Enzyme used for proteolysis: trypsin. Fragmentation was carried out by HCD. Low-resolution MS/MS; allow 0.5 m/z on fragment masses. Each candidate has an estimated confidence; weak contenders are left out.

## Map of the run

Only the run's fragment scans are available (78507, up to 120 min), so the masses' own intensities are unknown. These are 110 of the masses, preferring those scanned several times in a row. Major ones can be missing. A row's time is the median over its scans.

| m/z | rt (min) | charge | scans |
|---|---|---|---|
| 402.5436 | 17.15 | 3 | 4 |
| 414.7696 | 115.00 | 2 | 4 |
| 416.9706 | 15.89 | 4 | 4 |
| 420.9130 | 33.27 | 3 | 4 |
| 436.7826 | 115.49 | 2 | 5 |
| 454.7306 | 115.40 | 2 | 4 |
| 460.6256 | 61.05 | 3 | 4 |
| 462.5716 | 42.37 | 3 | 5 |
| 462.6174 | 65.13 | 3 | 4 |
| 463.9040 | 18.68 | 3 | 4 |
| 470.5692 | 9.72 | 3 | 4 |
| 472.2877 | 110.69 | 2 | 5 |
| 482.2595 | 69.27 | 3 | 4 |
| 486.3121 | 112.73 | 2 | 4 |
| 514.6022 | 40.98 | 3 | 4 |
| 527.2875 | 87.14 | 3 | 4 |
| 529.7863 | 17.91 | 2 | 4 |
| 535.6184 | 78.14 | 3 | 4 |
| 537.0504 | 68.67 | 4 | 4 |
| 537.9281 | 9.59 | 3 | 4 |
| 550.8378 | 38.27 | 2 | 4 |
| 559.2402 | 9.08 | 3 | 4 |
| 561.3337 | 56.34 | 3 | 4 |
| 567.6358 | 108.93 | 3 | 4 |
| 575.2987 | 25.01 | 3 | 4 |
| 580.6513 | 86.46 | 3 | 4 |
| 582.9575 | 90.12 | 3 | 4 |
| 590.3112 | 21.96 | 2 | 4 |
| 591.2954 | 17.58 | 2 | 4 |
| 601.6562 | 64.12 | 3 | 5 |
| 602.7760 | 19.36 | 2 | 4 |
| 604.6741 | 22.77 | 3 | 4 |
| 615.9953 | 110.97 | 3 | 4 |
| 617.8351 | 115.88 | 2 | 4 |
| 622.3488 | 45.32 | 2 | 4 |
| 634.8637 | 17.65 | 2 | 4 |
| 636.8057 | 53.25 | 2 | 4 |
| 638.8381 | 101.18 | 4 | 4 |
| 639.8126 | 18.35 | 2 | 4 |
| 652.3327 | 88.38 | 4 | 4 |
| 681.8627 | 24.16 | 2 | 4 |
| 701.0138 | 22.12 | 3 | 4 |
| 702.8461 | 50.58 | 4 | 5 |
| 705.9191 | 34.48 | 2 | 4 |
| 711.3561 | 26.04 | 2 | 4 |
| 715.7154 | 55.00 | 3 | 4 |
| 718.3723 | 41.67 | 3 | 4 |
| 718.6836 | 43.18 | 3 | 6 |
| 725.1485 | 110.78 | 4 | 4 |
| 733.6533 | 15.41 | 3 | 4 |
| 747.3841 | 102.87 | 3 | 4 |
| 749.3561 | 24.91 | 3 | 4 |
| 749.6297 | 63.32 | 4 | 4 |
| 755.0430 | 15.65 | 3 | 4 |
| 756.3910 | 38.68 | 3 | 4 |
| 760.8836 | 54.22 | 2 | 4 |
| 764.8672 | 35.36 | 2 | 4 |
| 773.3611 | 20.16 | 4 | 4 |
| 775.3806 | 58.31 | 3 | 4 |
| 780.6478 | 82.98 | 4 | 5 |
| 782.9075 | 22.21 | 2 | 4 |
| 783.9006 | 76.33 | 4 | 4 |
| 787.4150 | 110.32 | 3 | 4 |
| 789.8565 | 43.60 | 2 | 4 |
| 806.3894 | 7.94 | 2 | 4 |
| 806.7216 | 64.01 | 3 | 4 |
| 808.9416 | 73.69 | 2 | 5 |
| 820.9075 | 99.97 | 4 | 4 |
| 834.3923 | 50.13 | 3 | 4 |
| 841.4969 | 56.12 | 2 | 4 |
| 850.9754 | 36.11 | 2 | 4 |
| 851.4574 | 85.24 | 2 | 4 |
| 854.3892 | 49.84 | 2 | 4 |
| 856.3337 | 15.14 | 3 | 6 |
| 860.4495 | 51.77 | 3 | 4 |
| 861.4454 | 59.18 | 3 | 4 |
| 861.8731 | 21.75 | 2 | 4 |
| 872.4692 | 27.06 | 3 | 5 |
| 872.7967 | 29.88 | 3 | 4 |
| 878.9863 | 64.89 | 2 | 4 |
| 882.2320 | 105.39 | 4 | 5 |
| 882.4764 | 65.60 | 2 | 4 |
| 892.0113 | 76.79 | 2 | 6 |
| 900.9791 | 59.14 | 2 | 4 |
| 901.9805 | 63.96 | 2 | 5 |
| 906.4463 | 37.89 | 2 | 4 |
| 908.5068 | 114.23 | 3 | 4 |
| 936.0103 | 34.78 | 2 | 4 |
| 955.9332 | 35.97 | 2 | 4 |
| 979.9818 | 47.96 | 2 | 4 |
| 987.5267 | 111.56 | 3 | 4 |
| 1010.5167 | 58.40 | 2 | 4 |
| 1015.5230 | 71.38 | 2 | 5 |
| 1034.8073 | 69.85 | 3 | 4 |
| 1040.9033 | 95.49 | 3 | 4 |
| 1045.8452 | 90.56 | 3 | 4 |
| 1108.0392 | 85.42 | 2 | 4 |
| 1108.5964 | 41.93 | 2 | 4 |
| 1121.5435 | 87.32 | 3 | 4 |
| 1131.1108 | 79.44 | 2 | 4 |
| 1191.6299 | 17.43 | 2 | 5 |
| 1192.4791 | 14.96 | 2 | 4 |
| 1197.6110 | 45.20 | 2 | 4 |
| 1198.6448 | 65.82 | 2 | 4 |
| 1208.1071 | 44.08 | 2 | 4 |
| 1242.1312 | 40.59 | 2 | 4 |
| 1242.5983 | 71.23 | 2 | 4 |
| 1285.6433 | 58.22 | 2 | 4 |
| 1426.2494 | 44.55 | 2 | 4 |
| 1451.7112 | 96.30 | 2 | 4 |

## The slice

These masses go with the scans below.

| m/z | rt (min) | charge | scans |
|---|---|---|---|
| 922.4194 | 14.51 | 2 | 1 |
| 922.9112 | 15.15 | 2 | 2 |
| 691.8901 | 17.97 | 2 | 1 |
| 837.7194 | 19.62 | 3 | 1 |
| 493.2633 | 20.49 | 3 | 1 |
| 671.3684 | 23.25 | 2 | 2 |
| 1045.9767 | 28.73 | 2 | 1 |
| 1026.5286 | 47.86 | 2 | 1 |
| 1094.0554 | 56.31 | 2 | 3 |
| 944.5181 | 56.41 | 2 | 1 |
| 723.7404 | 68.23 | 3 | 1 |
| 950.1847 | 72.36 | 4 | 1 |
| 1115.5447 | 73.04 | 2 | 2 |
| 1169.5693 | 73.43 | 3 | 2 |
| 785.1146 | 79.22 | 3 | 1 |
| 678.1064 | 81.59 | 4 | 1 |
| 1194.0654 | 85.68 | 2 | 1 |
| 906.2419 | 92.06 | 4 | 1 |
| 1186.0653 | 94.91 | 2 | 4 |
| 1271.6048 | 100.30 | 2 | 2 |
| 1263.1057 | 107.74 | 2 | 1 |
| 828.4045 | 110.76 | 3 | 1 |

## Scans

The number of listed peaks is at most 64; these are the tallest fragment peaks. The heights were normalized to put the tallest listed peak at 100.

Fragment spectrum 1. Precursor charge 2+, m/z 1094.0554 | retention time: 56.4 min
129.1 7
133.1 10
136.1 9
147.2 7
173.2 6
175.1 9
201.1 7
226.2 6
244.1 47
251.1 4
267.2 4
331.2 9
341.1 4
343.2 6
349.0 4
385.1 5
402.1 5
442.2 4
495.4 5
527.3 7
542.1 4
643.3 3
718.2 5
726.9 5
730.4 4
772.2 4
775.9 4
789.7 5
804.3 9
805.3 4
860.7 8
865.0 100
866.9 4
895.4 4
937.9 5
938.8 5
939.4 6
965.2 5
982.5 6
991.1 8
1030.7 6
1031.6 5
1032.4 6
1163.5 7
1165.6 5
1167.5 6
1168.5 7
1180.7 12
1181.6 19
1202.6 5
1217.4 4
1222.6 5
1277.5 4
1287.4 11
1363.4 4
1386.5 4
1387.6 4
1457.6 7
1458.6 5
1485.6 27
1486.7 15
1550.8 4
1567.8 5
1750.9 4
Fragment annotation: -
Candidate: no confident match

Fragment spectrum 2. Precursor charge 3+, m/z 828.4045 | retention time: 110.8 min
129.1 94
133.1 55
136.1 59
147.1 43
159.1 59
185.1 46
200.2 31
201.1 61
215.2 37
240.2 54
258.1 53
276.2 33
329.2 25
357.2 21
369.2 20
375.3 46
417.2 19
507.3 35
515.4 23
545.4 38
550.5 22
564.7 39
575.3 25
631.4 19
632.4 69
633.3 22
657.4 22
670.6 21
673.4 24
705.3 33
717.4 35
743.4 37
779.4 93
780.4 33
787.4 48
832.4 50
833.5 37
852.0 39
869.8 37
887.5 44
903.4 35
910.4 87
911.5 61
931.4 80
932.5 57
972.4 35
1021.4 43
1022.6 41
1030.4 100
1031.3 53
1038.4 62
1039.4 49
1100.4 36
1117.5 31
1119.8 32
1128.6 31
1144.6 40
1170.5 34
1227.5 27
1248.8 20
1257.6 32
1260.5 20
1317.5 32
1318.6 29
Fragment annotation:
| m/z | ion |
|---|---|
| 129.1 | y1-H2O |
| 136.1 | imm Y |
| 147.1 | y1 |
| 185.1 | b2-H2O |
| 276.2 | y2 |
| 357.2 | y3-H2O |
| 375.3 | y3 |
| 545.4 | y5 |
| 550.5 | b10-H2O++ |
| 632.4 | y6 |
| 633.3 | y6 isotope |
| 673.4 | y18+++ |
| 717.4 | b6 |
| 779.4 | y7 |
| 780.4 | y7 isotope |
| 787.4 | b14++ |
| 832.4 | b7 |
| 910.4 | y8 |
| 911.5 | y8 isotope |
| 931.4 | b8 |
| 932.5 | b8 isotope |
| 1117.5 | b10 |
| 1317.5 | b12 |
| 1318.6 | b12 isotope |
Candidate: AMTYHLDVVSAEQQMFSGLVEK
Assignment confidence: 99%

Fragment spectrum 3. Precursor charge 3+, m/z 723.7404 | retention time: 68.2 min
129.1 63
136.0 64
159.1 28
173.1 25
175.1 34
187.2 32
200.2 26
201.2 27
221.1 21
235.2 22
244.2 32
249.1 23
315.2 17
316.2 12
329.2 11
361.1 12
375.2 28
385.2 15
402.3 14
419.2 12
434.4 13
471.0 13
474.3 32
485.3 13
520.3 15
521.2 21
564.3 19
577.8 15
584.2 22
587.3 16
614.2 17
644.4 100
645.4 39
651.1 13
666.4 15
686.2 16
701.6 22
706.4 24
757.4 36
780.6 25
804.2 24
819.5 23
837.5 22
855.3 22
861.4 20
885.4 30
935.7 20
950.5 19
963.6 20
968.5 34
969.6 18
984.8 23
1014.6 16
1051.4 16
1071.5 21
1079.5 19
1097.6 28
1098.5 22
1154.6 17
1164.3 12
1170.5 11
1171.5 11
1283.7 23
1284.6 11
Fragment annotation:
| m/z | ion |
|---|---|
| 175.1 | y1 |
| 200.2 | b2 |
| 329.2 | b3 |
| 375.2 | y3 |
| 474.3 | y4 |
| 577.8 | b11++ |
| 584.2 | b5 |
| 587.3 | y5 |
| 614.2 | y17+++ |
| 644.4 | y6 |
| 645.4 | y6 isotope |
| 706.4 | b13++ |
| 757.4 | y7 |
| 837.5 | b8-H2O |
| 855.3 | b8 |
| 885.4 | y8 |
| 950.5 | b9-H2O |
| 968.5 | b9 |
| 969.6 | b9 isotope |
| 1014.6 | y9 |
| 1071.5 | y10 |
| 1097.6 | b10 |
| 1098.5 | b10 isotope |
| 1154.6 | b11 |
| 1283.7 | b12 |
| 1284.6 | b12 isotope |
Candidate: AQEVRLTGLEGEQLGIVSLR isolated at M+1
Assignment confidence: 99%

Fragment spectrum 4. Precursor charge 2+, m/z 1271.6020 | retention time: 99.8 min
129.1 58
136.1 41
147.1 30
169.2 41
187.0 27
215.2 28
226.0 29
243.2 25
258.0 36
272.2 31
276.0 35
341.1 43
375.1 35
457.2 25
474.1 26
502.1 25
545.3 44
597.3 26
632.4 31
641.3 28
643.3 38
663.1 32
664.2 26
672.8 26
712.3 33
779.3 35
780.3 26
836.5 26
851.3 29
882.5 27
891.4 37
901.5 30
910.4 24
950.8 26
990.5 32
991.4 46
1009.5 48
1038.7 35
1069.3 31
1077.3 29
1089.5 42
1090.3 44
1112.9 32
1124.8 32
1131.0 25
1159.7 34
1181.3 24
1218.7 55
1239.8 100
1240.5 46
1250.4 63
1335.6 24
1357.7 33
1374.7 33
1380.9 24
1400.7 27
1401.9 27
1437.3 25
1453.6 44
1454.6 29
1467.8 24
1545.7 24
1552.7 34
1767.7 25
Fragment annotation:
| m/z | ion |
|---|---|
| 129.1 | y1-H2O |
| 136.1 | imm Y |
| 147.1 | y1 |
| 276.0 | y2 |
| 375.1 | y3 |
| 545.3 | y5 |
| 632.4 | y6 |
| 663.1 | b5 |
| 779.3 | y7 |
| 882.5 | b15++ |
| 891.4 | b7 |
| 910.4 | y8 |
| 990.5 | b8 |
| 1009.5 | y18++ |
| 1038.7 | y9 |
| 1089.5 | b9 |
| 1453.6 | y13 |
| 1454.6 | y13 isotope |
| 1552.7 | y14 |
Candidate: [Carbamyl]-AM[Oxidation]TYHLDVVSAEQQMFSGLVEK
Assignment confidence: 35%

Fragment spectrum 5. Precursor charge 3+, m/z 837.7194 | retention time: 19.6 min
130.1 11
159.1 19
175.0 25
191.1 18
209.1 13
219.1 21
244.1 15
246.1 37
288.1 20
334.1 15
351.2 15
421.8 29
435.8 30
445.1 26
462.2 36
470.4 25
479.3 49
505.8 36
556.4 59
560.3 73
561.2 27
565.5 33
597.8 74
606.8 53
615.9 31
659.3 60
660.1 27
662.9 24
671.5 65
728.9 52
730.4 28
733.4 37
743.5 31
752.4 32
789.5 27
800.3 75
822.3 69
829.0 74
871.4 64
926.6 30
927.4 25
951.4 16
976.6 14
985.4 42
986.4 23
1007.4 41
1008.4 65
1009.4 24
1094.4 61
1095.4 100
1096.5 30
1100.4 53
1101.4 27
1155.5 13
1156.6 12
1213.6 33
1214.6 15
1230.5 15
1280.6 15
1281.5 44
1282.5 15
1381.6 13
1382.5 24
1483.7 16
Fragment annotation:
| m/z | ion |
|---|---|
| 159.1 | imm W |
| 175.0 | y1 |
| 246.1 | y2 |
| 435.8 | b7++ |
| 479.3 | b8++ |
| 560.3 | y6 |
| 561.2 | y6 isotope |
| 565.5 | b10++ |
| 606.8 | b11-H2O++ |
| 615.9 | b11++ |
| 659.3 | y7 |
| 660.1 | y7 isotope |
| 733.4 | b6 or y14-H2O++ |
| 752.4 | b13++ |
| 822.3 | y8 |
| 951.4 | y9 |
| 976.6 | b17++ |
| 1008.4 | y10 |
| 1009.4 | y10 isotope |
| 1095.4 | y11 |
| 1096.5 | y11 isotope |
| 1230.5 | b11 |
| 1281.5 | y12 |
| 1282.5 | y12 isotope |
| 1382.5 | y13 |
| 1483.7 | y14 |
Candidate: NNYRNAHSATTWSGQ[Deamidated]YVGGAEAR
Assignment confidence: 80%
Not ruled out: NNYRNAHSATTWSGQYVGGAEAR isolated at M+1 (confidence 15%)
A deamidated peptide is hard to tell from a heavier isotope of the unmodified one.

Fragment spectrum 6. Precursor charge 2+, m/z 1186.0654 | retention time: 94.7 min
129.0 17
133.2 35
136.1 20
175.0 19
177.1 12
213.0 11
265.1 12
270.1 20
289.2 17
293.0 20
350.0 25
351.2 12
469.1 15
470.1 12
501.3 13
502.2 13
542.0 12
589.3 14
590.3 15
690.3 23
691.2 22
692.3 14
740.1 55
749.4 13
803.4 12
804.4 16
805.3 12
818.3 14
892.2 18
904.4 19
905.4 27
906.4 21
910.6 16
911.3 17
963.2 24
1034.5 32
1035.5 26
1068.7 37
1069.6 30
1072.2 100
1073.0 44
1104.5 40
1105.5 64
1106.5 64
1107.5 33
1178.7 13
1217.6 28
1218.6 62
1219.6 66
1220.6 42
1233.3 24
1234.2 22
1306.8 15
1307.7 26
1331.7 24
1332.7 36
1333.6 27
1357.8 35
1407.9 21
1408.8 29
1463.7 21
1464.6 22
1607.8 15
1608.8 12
Fragment annotation:
| m/z | ion |
|---|---|
| 175.0 | y1 |
| 265.1 | a2 |
| 289.2 | y2 |
| 293.0 | b2 |
| 350.0 | b3 |
| 469.1 | a4 |
| 590.3 | y5 |
| 804.4 | y7 |
| 892.2 | b9-NH3 |
| 905.4 | y8 |
| 1034.5 | y9 |
| 1035.5 | y9 isotope |
| 1104.5 | y21++ |
| 1105.5 | y10 |
| 1218.6 | y11 |
| 1331.7 | y12 |
Candidate: YEGFGPNGSMIIAETLTSN[Deamidated]VNR
Assignment confidence: 50%
Not ruled out: YEGFGPNGSMIIAETLTSNVN[Deamidated]R (confidence 10%)
Localization is not certain.

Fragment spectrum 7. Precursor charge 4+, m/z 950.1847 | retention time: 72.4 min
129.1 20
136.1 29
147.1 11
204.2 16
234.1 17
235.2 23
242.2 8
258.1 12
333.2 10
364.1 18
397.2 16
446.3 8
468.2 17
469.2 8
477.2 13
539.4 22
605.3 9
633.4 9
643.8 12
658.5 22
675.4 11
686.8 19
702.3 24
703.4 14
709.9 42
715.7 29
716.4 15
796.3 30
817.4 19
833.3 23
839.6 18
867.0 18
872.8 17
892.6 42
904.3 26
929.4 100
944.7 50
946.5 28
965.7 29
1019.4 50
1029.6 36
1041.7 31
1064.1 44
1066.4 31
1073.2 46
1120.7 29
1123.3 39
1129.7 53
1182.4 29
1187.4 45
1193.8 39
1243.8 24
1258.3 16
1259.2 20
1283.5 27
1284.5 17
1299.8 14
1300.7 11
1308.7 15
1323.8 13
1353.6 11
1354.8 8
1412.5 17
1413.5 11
Fragment annotation:
| m/z | ion |
|---|---|
| 129.1 | y1-H2O |
| 136.1 | imm Y |
| 147.1 | y1 |
| 234.1 | y2 |
| 397.2 | y3 |
| 468.2 | y4 |
| 539.4 | y5 |
| 643.8 | b16+++ |
| 686.8 | b17+++ |
| 702.3 | y6 |
| 715.7 | b18+++ |
| 796.3 | b20+++ |
| 833.3 | y7 |
| 872.8 | b22+++ |
| 904.3 | y8 |
| 1019.4 | y9 |
| 1029.6 | b17++ |
| 1064.1 | b18-H2O++ |
| 1073.2 | b18++ |
| 1120.7 | b19-H2O++ |
| 1129.7 | b19++ |
| 1182.4 | y10 |
| 1193.8 | b20++ |
| 1258.3 | b21++ |
| 1283.5 | y11 |
| 1284.5 | y11 isotope |
| 1299.8 | b22-H2O++ |
| 1308.7 | b22++ |
| 1412.5 | y12 |
| 1413.5 | y12 isotope |
Candidate: SREFLMKDAYSFHTSQESLQETYDAMYAAYSK
Assignment confidence: 99%

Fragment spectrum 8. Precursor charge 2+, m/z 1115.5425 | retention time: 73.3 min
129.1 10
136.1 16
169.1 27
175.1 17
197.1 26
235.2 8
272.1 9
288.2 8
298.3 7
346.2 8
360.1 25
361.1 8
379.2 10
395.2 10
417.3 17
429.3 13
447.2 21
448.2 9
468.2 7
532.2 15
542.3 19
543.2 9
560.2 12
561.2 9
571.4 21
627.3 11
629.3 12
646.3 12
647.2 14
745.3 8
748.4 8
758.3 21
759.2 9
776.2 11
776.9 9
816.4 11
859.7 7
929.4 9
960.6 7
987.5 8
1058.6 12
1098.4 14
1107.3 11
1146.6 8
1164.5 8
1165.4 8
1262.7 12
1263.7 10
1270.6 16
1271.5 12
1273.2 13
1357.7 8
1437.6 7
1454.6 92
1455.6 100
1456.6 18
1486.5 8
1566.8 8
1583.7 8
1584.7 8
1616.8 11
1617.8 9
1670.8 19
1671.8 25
Fragment annotation:
| m/z | ion |
|---|---|
| 136.1 | imm Y |
| 169.1 | a2 |
| 175.1 | y1 |
| 197.1 | b2 |
| 288.2 | y2 |
| 360.1 | b3 |
| 361.1 | b3 isotope |
| 417.3 | y3 |
| 429.3 | b4-H2O |
| 447.2 | b4 |
| 532.2 | y4 |
| 542.3 | b5-H2O |
| 543.2 | b5-H2O isotope |
| 560.2 | b5 |
| 629.3 | b6-H2O or y5-NH3 |
| 646.3 | y5 |
| 647.2 | b6 |
| 745.3 | y6 |
| 748.4 | a7 |
| 758.3 | b7-H2O |
| 759.2 | b7-H2O isotope |
| 776.2 | b7 |
| 816.4 | y7 |
| 929.4 | y8 |
| 960.6 | b9 |
| 1058.6 | y9 |
| 1270.6 | y11 |
| 1271.5 | y11 isotope |
| 1357.7 | y12 |
| 1437.6 | y13-NH3 |
| 1454.6 | y13 |
| 1455.6 | y13 isotope |
| 1583.7 | y14 |
| 1670.8 | y15 |
Candidate: PVYSLSEPSPDELAVNDELR
Assignment confidence: 99%

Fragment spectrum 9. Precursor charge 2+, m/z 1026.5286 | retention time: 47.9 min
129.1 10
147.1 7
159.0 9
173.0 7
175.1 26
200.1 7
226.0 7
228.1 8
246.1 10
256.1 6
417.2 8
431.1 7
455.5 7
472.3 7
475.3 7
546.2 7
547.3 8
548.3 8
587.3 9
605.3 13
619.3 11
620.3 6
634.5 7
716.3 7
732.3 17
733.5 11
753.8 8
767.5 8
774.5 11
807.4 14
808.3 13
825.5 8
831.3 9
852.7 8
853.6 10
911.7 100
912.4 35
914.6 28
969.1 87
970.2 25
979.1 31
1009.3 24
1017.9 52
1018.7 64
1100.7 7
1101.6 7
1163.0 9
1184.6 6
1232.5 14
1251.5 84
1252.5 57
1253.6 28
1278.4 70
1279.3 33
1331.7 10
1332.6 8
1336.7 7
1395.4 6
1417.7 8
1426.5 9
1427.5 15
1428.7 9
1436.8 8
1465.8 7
Fragment annotation:
| m/z | ion |
|---|---|
| 175.1 | y1 |
| 431.1 | b4 |
| 475.3 | y4 |
| 546.2 | y5 |
| 587.3 | b5 |
| 605.3 | b10++ |
| 716.3 | b6 |
| 753.8 | b13++ |
| 825.5 | a7 or y8-H2O |
| 853.6 | b7 or b15++ |
| 911.7 | y16++ |
| 969.1 | y17++ |
| 1017.9 | precursor-H2O++ |
| 1100.7 | y10 |
| 1336.7 | y12 |
| 1417.7 | b12-H2O |
| 1465.8 | y13 |
Candidate: DDVTREHVEQILAAQATR
Assignment confidence: 99%

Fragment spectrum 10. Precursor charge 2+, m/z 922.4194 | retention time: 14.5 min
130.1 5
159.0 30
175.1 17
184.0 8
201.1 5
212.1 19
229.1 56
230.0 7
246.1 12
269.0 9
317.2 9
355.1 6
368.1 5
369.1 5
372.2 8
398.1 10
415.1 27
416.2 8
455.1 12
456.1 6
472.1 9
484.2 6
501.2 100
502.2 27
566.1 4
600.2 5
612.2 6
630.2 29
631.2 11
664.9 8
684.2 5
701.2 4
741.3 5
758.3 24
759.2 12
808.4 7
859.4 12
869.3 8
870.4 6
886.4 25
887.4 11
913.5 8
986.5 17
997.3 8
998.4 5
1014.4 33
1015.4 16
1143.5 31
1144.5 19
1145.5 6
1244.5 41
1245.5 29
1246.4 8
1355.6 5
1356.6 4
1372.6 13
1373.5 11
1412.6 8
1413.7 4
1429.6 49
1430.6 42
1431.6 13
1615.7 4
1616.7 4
Fragment annotation:
| m/z | ion |
|---|---|
| 159.0 | imm W |
| 175.1 | y1 |
| 201.1 | a2 |
| 212.1 | b2-NH3 |
| 229.1 | b2 |
| 246.1 | y2 |
| 317.2 | y3 |
| 398.1 | b3-NH3 |
| 415.1 | b3 |
| 416.2 | b3 isotope |
| 455.1 | b4-NH3 |
| 472.1 | b4 |
| 484.2 | y5-NH3 |
| 501.2 | y5 |
| 502.2 | y5 isotope |
| 600.2 | b5 |
| 612.2 | y6-H2O |
| 630.2 | y6 |
| 631.2 | y6 isotope |
| 684.2 | b6-NH3 |
| 701.2 | b6 |
| 741.3 | y7-NH3 |
| 758.3 | y7 |
| 759.2 | y7 isotope |
| 808.4 | y14++ |
| 869.3 | y8-NH3 |
| 870.4 | y8-NH3 isotope |
| 886.4 | y8 |
| 887.4 | y8 isotope |
| 913.5 | precursor-H2O++ |
| 997.3 | y9-NH3 |
| 998.4 | y9-NH3 isotope |
| 1014.4 | y9 |
| 1015.4 | y9 isotope |
| 1143.5 | y10 |
| 1144.5 | y10 isotope |
| 1244.5 | y11 |
| 1245.5 | y11 isotope |
| 1355.6 | y12-NH3 |
| 1356.6 | y12-NH3 isotope |
| 1372.6 | y12 |
| 1373.5 | y12 isotope |
| 1429.6 | y13 |
| 1430.6 | y13 isotope |
| 1615.7 | y14 |
| 1616.7 | y14 isotope |
Candidate: NNWGQTEQQQEPSAAR
Assignment confidence: 99%

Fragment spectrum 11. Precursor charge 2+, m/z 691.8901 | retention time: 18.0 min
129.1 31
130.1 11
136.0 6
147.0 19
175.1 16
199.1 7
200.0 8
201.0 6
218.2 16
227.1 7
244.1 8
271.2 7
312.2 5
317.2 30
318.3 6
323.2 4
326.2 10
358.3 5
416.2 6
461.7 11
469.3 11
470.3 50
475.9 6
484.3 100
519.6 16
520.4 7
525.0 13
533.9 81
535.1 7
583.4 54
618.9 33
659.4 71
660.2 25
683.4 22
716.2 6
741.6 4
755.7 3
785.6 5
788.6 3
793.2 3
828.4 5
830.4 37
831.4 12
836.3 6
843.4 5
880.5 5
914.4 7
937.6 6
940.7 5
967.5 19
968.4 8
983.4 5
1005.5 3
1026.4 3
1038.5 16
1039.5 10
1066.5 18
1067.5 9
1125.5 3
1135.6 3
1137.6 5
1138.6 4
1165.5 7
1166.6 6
Fragment annotation:
| m/z | ion |
|---|---|
| 129.1 | y1-H2O |
| 147.0 | y1 |
| 200.0 | y2-H2O |
| 218.2 | y2 |
| 271.2 | b2-NH3 |
| 317.2 | y3 |
| 416.2 | y4 |
| 484.3 | b8++ |
| 533.9 | b9++ |
| 583.4 | b10++ |
| 618.9 | b11++ |
| 830.4 | b7 |
| 831.4 | b7 isotope |
| 967.5 | b8 |
| 968.4 | b8 isotope |
| 1038.5 | a9 |
| 1066.5 | b9 |
| 1067.5 | b9 isotope |
| 1137.6 | a10 |
| 1165.5 | b10 |
| 1166.6 | b10 isotope |
Candidate: MRIFAPNHVVAK
Assignment confidence: 99%

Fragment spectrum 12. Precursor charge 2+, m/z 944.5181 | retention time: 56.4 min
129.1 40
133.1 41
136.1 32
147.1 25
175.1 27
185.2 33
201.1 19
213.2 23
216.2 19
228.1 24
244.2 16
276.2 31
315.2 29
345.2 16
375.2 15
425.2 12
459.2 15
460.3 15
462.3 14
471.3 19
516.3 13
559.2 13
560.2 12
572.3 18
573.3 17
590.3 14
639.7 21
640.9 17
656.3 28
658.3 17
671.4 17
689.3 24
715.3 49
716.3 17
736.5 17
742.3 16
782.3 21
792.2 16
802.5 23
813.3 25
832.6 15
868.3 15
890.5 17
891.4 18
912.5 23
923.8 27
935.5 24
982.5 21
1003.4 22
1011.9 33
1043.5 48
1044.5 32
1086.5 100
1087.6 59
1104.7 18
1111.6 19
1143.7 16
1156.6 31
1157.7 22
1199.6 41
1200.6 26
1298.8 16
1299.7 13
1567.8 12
Fragment annotation: -
Candidate: unidentified

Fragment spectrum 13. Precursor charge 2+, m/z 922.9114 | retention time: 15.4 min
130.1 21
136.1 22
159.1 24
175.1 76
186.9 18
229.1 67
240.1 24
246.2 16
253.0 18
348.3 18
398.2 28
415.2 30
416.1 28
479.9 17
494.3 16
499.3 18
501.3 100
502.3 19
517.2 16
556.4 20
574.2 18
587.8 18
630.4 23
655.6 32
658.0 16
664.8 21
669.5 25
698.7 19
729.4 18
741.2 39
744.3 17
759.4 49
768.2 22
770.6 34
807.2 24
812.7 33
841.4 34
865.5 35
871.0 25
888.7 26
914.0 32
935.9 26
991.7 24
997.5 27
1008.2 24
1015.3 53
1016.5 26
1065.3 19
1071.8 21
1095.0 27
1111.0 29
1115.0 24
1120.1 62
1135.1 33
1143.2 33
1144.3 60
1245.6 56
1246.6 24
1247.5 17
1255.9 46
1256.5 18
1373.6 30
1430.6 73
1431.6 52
Against scan 10, the neutral mass is about 0.98 Da heavier. Shared peaks include that scan's b2, b3, y1, y2, y5 and y6.
Fragment annotation:
| m/z | ion |
|---|---|
| 159.1 | imm W |
| 175.1 | y1 |
| 229.1 | b2 |
| 246.2 | y2 |
| 398.2 | b3-NH3 |
| 415.2 | b3 |
| 501.3 | y5 |
| 502.3 | y5 isotope |
| 630.4 | y6 |
| 759.4 | y7 |
| 914.0 | precursor-H2O++ |
| 997.5 | y9-H2O |
| 1015.3 | y9 |
| 1016.5 | y9 isotope |
| 1144.3 | y10 |
| 1245.6 | y11 |
| 1246.6 | y11 isotope |
| 1373.6 | y12 |
| 1430.6 | y13 |
| 1431.6 | y13 isotope |
Candidate: NNWGQTEQQQ[Deamidated]EPSAAR
Assignment confidence: 90%

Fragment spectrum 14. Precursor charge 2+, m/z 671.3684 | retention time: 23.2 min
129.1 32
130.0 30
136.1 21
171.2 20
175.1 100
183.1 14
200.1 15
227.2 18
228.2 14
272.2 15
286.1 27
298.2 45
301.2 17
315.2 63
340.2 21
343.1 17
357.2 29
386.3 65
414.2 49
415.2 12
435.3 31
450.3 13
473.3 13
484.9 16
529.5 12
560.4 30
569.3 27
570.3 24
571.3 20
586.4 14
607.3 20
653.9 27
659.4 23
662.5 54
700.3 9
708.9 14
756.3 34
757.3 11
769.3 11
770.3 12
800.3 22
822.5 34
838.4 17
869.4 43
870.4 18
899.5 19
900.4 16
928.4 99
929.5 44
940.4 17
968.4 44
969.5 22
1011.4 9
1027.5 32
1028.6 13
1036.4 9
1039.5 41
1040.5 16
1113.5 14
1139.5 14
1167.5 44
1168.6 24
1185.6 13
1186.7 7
Fragment annotation:
| m/z | ion |
|---|---|
| 175.1 | y1 |
| 286.1 | b2 |
| 340.2 | b3-NH3 |
| 357.2 | b3 |
| 414.2 | b4 |
| 415.2 | b4 isotope |
| 435.3 | b8++ |
| 473.3 | y4 |
| 662.5 | precursor-H2O++ |
| 700.3 | y6 |
| 869.4 | b8 |
| 870.4 | b8 isotope |
| 928.4 | y8 |
| 929.5 | y8 isotope |
| 1039.5 | b10 |
| 1040.5 | b10 isotope |
| 1167.5 | b11 |
| 1168.6 | b11 isotope |
Candidate: ERAGDLRALGQR
Assignment confidence: 65%

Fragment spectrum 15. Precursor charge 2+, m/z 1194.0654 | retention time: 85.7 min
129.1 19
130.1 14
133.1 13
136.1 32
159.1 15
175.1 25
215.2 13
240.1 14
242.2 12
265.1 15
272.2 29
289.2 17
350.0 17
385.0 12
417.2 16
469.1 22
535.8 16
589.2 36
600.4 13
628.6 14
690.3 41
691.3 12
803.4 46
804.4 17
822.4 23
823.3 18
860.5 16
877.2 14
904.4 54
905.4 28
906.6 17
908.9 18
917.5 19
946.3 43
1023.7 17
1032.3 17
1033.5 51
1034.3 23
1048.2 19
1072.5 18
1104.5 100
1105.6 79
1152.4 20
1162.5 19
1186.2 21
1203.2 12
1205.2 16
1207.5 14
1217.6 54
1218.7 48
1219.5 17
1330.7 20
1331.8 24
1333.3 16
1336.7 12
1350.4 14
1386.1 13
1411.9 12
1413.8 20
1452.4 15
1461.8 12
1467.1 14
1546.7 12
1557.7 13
Fragment annotation:
| m/z | ion |
|---|---|
| 175.1 | y1 |
| 265.1 | a2 |
| 272.2 | y2-NH3 |
| 289.2 | y2 |
| 350.0 | b3 |
| 469.1 | a4 |
| 589.2 | y5 |
| 690.3 | y6 |
| 691.3 | y6 isotope |
| 803.4 | y7 |
| 804.4 | y7 isotope |
| 904.4 | y8 |
| 905.4 | y8 isotope |
| 917.5 | y17++ |
| 946.3 | y18++ |
| 1033.5 | y9 |
| 1034.3 | y9 isotope |
| 1048.2 | y20++ |
| 1104.5 | y10 |
| 1105.6 | y10 isotope |
| 1152.4 | b11-H2O |
| 1217.6 | y11 |
| 1218.7 | y11 isotope |
| 1330.7 | y12 |
Candidate: YEGFGPN[Deamidated]GSM[Oxidation]IIAETLTSNVNR
Assignment confidence: 70%

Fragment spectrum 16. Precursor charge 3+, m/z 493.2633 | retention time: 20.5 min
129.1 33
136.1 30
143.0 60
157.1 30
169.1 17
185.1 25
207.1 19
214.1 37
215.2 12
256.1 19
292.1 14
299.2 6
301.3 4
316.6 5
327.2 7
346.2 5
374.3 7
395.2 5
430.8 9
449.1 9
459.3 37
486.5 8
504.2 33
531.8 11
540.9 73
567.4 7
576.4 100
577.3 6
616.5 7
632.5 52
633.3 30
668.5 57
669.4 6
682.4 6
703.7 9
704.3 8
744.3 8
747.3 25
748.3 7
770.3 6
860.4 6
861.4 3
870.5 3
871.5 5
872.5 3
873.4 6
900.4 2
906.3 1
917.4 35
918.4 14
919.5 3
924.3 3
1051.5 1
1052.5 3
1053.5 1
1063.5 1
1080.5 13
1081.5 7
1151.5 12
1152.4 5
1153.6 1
Fragment annotation:
| m/z | ion |
|---|---|
| 136.1 | imm Y |
| 143.0 | b2 |
| 157.1 | y1-H2O |
| 214.1 | b3 |
| 299.2 | a4 |
| 316.6 | y6++ |
| 327.2 | b4 |
| 346.2 | y3 |
| 374.3 | y7++ |
| 430.8 | y8++ |
| 459.3 | y9++ |
| 504.2 | y5 |
| 531.8 | y10-H2O++ |
| 540.9 | y10++ |
| 576.4 | y11++ |
| 632.5 | y12++ or y6 |
| 668.5 | y13++ |
| 703.7 | y14++ |
| 747.3 | y7 |
| 748.3 | y7 isotope |
| 860.4 | y8 |
| 861.4 | y8 isotope |
| 900.4 | y9-NH3 |
| 917.4 | y9 |
| 918.4 | y9 isotope |
| 1080.5 | y10 |
| 1081.5 | y10 isotope |
| 1151.5 | y11 |
| 1152.4 | y11 isotope |
Candidate: AAALAYGLDKGTGNR
Assignment confidence: 99%

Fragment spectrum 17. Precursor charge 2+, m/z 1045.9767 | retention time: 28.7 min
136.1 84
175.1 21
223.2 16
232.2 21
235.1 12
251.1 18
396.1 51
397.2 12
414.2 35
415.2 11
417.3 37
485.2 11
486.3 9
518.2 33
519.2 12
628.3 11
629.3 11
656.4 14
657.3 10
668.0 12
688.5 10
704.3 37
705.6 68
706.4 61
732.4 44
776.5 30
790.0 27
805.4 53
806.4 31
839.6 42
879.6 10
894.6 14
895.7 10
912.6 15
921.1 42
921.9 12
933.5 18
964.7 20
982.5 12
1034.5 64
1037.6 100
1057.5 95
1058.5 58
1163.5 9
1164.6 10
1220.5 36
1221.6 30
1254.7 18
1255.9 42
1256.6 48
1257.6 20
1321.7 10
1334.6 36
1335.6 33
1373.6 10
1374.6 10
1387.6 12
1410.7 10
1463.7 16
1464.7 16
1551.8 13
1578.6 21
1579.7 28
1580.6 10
Fragment annotation:
| m/z | ion |
|---|---|
| 175.1 | y1 |
| 223.2 | a2 |
| 232.2 | y2 |
| 251.1 | b2 |
| 396.1 | b3-H2O |
| 397.2 | b3-H2O isotope |
| 414.2 | b3 |
| 415.2 | b3 isotope |
| 417.3 | y4 |
| 485.2 | a4 |
| 518.2 | y5 |
| 519.2 | y5 isotope |
| 628.3 | b5 |
| 668.0 | y12++ |
| 704.3 | y6 |
| 732.4 | y13++ |
| 790.0 | y14++ |
| 805.4 | y7 |
| 806.4 | y7 isotope |
| 839.6 | y15++ |
| 921.1 | y16++ |
| 933.5 | y8 |
| 964.7 | y17++ |
| 1034.5 | y9 |
| 1057.5 | b9 |
| 1058.5 | b9 isotope |
| 1163.5 | y10 |
| 1220.5 | y11 |
| 1221.6 | y11 isotope |
| 1334.6 | y12 |
| 1335.6 | y12 isotope |
| 1387.6 | b12 |
| 1463.7 | y13 |
| 1464.7 | y13 isotope |
| 1578.6 | y14 |
Candidate: YSYVDENGETKTWTGQGR
Assignment confidence: 99%

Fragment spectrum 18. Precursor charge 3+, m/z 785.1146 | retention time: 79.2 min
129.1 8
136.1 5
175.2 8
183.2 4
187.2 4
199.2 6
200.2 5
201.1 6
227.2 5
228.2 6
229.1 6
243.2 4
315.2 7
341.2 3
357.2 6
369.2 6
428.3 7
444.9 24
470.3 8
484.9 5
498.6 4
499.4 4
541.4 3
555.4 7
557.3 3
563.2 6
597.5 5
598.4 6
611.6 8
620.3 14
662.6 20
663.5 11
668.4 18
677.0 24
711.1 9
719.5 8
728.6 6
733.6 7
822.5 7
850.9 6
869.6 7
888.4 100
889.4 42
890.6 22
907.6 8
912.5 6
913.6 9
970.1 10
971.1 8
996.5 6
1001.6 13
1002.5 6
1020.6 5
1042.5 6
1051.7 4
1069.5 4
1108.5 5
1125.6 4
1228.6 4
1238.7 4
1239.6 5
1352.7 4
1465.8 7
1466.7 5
Fragment annotation:
| m/z | ion |
|---|---|
| 175.2 | y1 |
| 187.2 | y3++ |
| 228.2 | b2 |
| 341.2 | b3 |
| 444.9 | y8++ |
| 470.3 | b4 |
| 563.2 | b10++ |
| 598.4 | b5 |
| 611.6 | b11-H2O++ |
| 620.3 | b11++ |
| 662.6 | y6 |
| 663.5 | y6 isotope |
| 677.0 | b12++ |
| 733.6 | b13++ |
| 888.4 | y8 |
| 889.4 | y8 isotope |
| 996.5 | b9 |
| 1001.6 | y9 |
| 1002.5 | y9 isotope |
| 1125.6 | b10 |
| 1228.6 | y11 |
| 1239.6 | b11 |
| 1352.7 | b12 |
| 1465.8 | b13 |
| 1466.7 | b13 isotope |
Candidate: ARLEKGEVLENLIPEAFAVVR
Assignment confidence: 99%

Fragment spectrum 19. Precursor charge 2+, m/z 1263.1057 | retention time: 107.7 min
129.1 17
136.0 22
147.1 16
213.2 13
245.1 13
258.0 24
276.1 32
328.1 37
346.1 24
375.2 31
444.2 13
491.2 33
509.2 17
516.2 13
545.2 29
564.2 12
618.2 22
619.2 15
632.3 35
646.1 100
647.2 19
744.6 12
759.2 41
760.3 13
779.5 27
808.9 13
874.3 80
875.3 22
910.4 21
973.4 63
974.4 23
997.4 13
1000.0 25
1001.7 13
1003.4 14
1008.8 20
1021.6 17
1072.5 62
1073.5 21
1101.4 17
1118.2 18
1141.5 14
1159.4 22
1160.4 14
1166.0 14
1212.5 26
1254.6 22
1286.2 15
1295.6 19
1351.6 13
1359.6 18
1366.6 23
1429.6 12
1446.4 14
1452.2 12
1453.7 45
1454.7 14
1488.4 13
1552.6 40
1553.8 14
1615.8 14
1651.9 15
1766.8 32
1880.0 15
Relative to scan 2, this peptide measures about 42.01 Da heavier. Shared peaks include that scan's y1, y2, y3, y5, y6, y7 and y8. Shifted by that mass: scan 2's b6 to 759.2, b7 to 874.3, b8 to 973.4, b10 to 1159.4, b12 to 1359.6.
Fragment annotation:
| m/z | ion |
|---|---|
| 129.1 | y1-H2O |
| 136.0 | imm Y |
| 147.1 | y1 |
| 245.1 | b2 |
| 258.0 | y2-H2O |
| 276.1 | y2 |
| 328.1 | b3-H2O |
| 346.1 | b3 |
| 375.2 | y3 |
| 491.2 | b4-H2O |
| 509.2 | b4 |
| 545.2 | y5 |
| 618.2 | a5 |
| 632.3 | y6 |
| 646.1 | b5 |
| 647.2 | b5 isotope |
| 759.2 | b6 |
| 760.3 | b6 isotope |
| 779.5 | y7 |
| 874.3 | b7 |
| 875.3 | b7 isotope |
| 910.4 | y8 |
| 973.4 | b8 |
| 974.4 | b8 isotope |
| 1000.0 | y18-H2O++ |
| 1072.5 | b9 |
| 1073.5 | b9 isotope |
| 1141.5 | b10-H2O |
| 1159.4 | b10 |
| 1160.4 | b10 isotope |
| 1212.5 | b11-H2O |
| 1295.6 | y11 |
| 1359.6 | b12 |
| 1366.6 | y12 |
| 1453.7 | y13 |
| 1454.7 | y13 isotope |
| 1552.6 | y14 |
| 1553.8 | y14 isotope |
| 1615.8 | b14 |
| 1651.9 | y15 |
| 1766.8 | y16 |
| 1880.0 | y17 |
Candidate: [Acetyl]-AMTYHLDVVSAEQQMFSGLVEK
Assignment confidence: 99%

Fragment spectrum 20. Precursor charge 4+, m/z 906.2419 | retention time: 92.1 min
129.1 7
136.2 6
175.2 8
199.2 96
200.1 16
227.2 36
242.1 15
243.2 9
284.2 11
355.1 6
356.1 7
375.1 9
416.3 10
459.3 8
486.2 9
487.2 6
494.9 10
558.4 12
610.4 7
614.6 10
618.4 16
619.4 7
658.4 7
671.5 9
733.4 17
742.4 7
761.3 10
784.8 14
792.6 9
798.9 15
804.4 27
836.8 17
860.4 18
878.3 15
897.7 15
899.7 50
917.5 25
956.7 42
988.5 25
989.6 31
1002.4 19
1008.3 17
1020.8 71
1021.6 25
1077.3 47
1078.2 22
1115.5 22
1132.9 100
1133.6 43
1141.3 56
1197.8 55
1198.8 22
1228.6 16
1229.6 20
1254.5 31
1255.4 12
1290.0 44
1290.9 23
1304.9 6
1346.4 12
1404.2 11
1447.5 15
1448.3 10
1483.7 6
Fragment annotation:
| m/z | ion |
|---|---|
| 175.2 | y1 |
| 199.2 | a2 |
| 227.2 | b2 |
| 284.2 | b3 |
| 416.3 | y3 |
| 459.3 | y8++ |
| 486.2 | b5 |
| 494.9 | y9++ |
| 558.4 | b11++ |
| 618.4 | y5 |
| 619.4 | y5 isotope |
| 671.5 | b13++ |
| 733.4 | y6 |
| 761.3 | y20+++ |
| 798.9 | y21+++ |
| 804.4 | y7 |
| 836.8 | y22+++ |
| 860.4 | y23+++ |
| 899.7 | y16++ |
| 917.5 | y8 |
| 956.7 | y17++ |
| 988.5 | y9 |
| 1020.8 | y18++ |
| 1077.3 | y19++ |
| 1115.5 | b11 |
| 1132.9 | y31+++ |
| 1141.3 | y20++ |
| 1197.8 | y21++ |
| 1228.6 | b12 |
| 1229.6 | y11 |
| 1254.5 | y22++ |
| 1290.0 | y23++ |
| 1346.4 | y24++ |
| 1404.2 | y25++ |
| 1447.5 | y26++ |
Candidate: LIGSDDQSDIALLQIQNPSK[Acetyl]LTQIAIADSDKLR
Assignment confidence: 65%

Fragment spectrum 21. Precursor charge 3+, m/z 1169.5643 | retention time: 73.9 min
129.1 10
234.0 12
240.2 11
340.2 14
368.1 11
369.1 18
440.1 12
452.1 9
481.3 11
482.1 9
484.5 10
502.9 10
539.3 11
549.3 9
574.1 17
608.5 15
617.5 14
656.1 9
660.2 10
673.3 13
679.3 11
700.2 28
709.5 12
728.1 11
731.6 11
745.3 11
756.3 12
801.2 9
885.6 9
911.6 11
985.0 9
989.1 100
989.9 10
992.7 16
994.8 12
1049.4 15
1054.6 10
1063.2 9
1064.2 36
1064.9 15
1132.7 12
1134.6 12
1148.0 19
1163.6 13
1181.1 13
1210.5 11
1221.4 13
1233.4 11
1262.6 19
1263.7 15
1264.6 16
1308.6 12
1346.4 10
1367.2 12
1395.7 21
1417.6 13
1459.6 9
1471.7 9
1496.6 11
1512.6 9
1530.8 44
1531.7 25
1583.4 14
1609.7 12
Fragment annotation:
| m/z | ion |
|---|---|
| 129.1 | y1-H2O |
| 234.0 | y2 |
| 539.3 | y9++ |
| 574.1 | b6 |
| 617.5 | b12++ |
| 673.3 | b7 |
| 700.2 | y6 |
| 709.5 | b14++ |
| 801.2 | y7 |
| 989.1 | y19++ |
| 1134.6 | y10 or b23-H2O++ |
| 1163.6 | precursor-H2O+++ |
| 1221.4 | y11 |
| 1233.4 | b12 |
| 1308.6 | y12 |
| 1346.4 | b13 |
| 1395.7 | y13 |
| 1417.6 | b14 or y27++ |
| 1496.6 | y14 |
| 1530.8 | b15 |
| 1531.7 | b15 isotope |
| 1609.7 | y15 |
Candidate: SGETQAVDKTDTIAIPNGVITSSSGYITN[Deamidated]GYMSK
Assignment confidence: 90%

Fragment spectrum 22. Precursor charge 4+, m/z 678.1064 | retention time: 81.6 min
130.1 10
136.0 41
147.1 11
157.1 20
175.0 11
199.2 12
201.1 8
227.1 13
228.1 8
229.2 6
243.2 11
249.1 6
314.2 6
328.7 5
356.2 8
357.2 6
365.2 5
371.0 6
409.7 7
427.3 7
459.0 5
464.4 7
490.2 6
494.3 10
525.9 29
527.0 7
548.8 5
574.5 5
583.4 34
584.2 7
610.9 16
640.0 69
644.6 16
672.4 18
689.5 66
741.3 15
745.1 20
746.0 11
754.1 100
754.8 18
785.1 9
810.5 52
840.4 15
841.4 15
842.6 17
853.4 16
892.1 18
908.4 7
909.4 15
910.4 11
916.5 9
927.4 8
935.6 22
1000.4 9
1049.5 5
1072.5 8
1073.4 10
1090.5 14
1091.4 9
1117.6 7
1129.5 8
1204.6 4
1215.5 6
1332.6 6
Fragment annotation:
| m/z | ion |
|---|---|
| 136.0 | imm Y |
| 157.1 | a2 or y1-H2O |
| 175.0 | y1 |
| 464.4 | b9++ |
| 490.2 | y8++ |
| 494.3 | y4 |
| 525.9 | y9++ |
| 583.4 | y10++ |
| 640.0 | y11++ |
| 689.5 | y12++ |
| 741.3 | b7 |
| 754.1 | y13++ |
| 810.5 | y14++ |
| 840.4 | b8 |
| 842.6 | y22+++ |
| 892.1 | y15++ |
| 909.4 | b9-H2O |
| 910.4 | b9-H2O isotope |
| 927.4 | b9 |
| 935.6 | y16++ |
| 1049.5 | y19++ |
| 1072.5 | b10-H2O |
| 1073.4 | b10-NH3 |
| 1090.5 | b10 |
| 1091.4 | b10 isotope |
| 1117.6 | y20++ |
| 1332.6 | b12 |
Candidate: ALYQHGAVSYLEVLDAERSLFATR
Assignment confidence: 99%

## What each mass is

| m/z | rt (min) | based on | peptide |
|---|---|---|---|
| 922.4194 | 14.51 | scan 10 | NNWGQTEQQQEPSAAR |
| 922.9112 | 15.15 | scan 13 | NNWGQTEQQQ[Deamidated]EPSAAR |
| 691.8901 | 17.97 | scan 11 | MRIFAPNHVVAK |
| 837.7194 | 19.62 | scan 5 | NNYRNAHSATTWSGQ[Deamidated]YVGGAEAR (uncertain) |
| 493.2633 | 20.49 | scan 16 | AAALAYGLDKGTGNR |
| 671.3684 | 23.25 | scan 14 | ERAGDLRALGQR (uncertain) |
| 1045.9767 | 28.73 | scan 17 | YSYVDENGETKTWTGQGR |
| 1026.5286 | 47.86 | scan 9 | DDVTREHVEQILAAQATR |
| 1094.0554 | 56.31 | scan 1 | unlabelled |
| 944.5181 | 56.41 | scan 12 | unlabelled |
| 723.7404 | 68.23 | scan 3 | AQEVRLTGLEGEQLGIVSLR isolated at M+1 |
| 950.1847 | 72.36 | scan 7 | SREFLMKDAYSFHTSQESLQETYDAMYAAYSK |
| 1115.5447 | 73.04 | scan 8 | PVYSLSEPSPDELAVNDELR |
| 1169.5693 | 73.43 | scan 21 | SGETQAVDKTDTIAIPNGVITSSSGYITN[Deamidated]GYMSK |
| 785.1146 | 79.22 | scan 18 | ARLEKGEVLENLIPEAFAVVR |
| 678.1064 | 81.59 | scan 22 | ALYQHGAVSYLEVLDAERSLFATR |
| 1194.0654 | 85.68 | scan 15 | YEGFGPN[Deamidated]GSM[Oxidation]IIAETLTSNVNR (uncertain) |
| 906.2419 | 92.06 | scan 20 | LIGSDDQSDIALLQIQNPSK[Acetyl]LTQIAIADSDKLR (uncertain) |
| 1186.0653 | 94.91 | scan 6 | YEGFGPNGSMIIAETLTSN[Deamidated]VNR (uncertain) |
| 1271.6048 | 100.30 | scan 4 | [Carbamyl]-AM[Oxidation]TYHLDVVSAEQQMFSGLVEK (only a guess) |
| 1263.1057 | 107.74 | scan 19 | [Acetyl]-AMTYHLDVVSAEQQMFSGLVEK |
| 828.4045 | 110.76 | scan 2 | AMTYHLDVVSAEQQMFSGLVEK |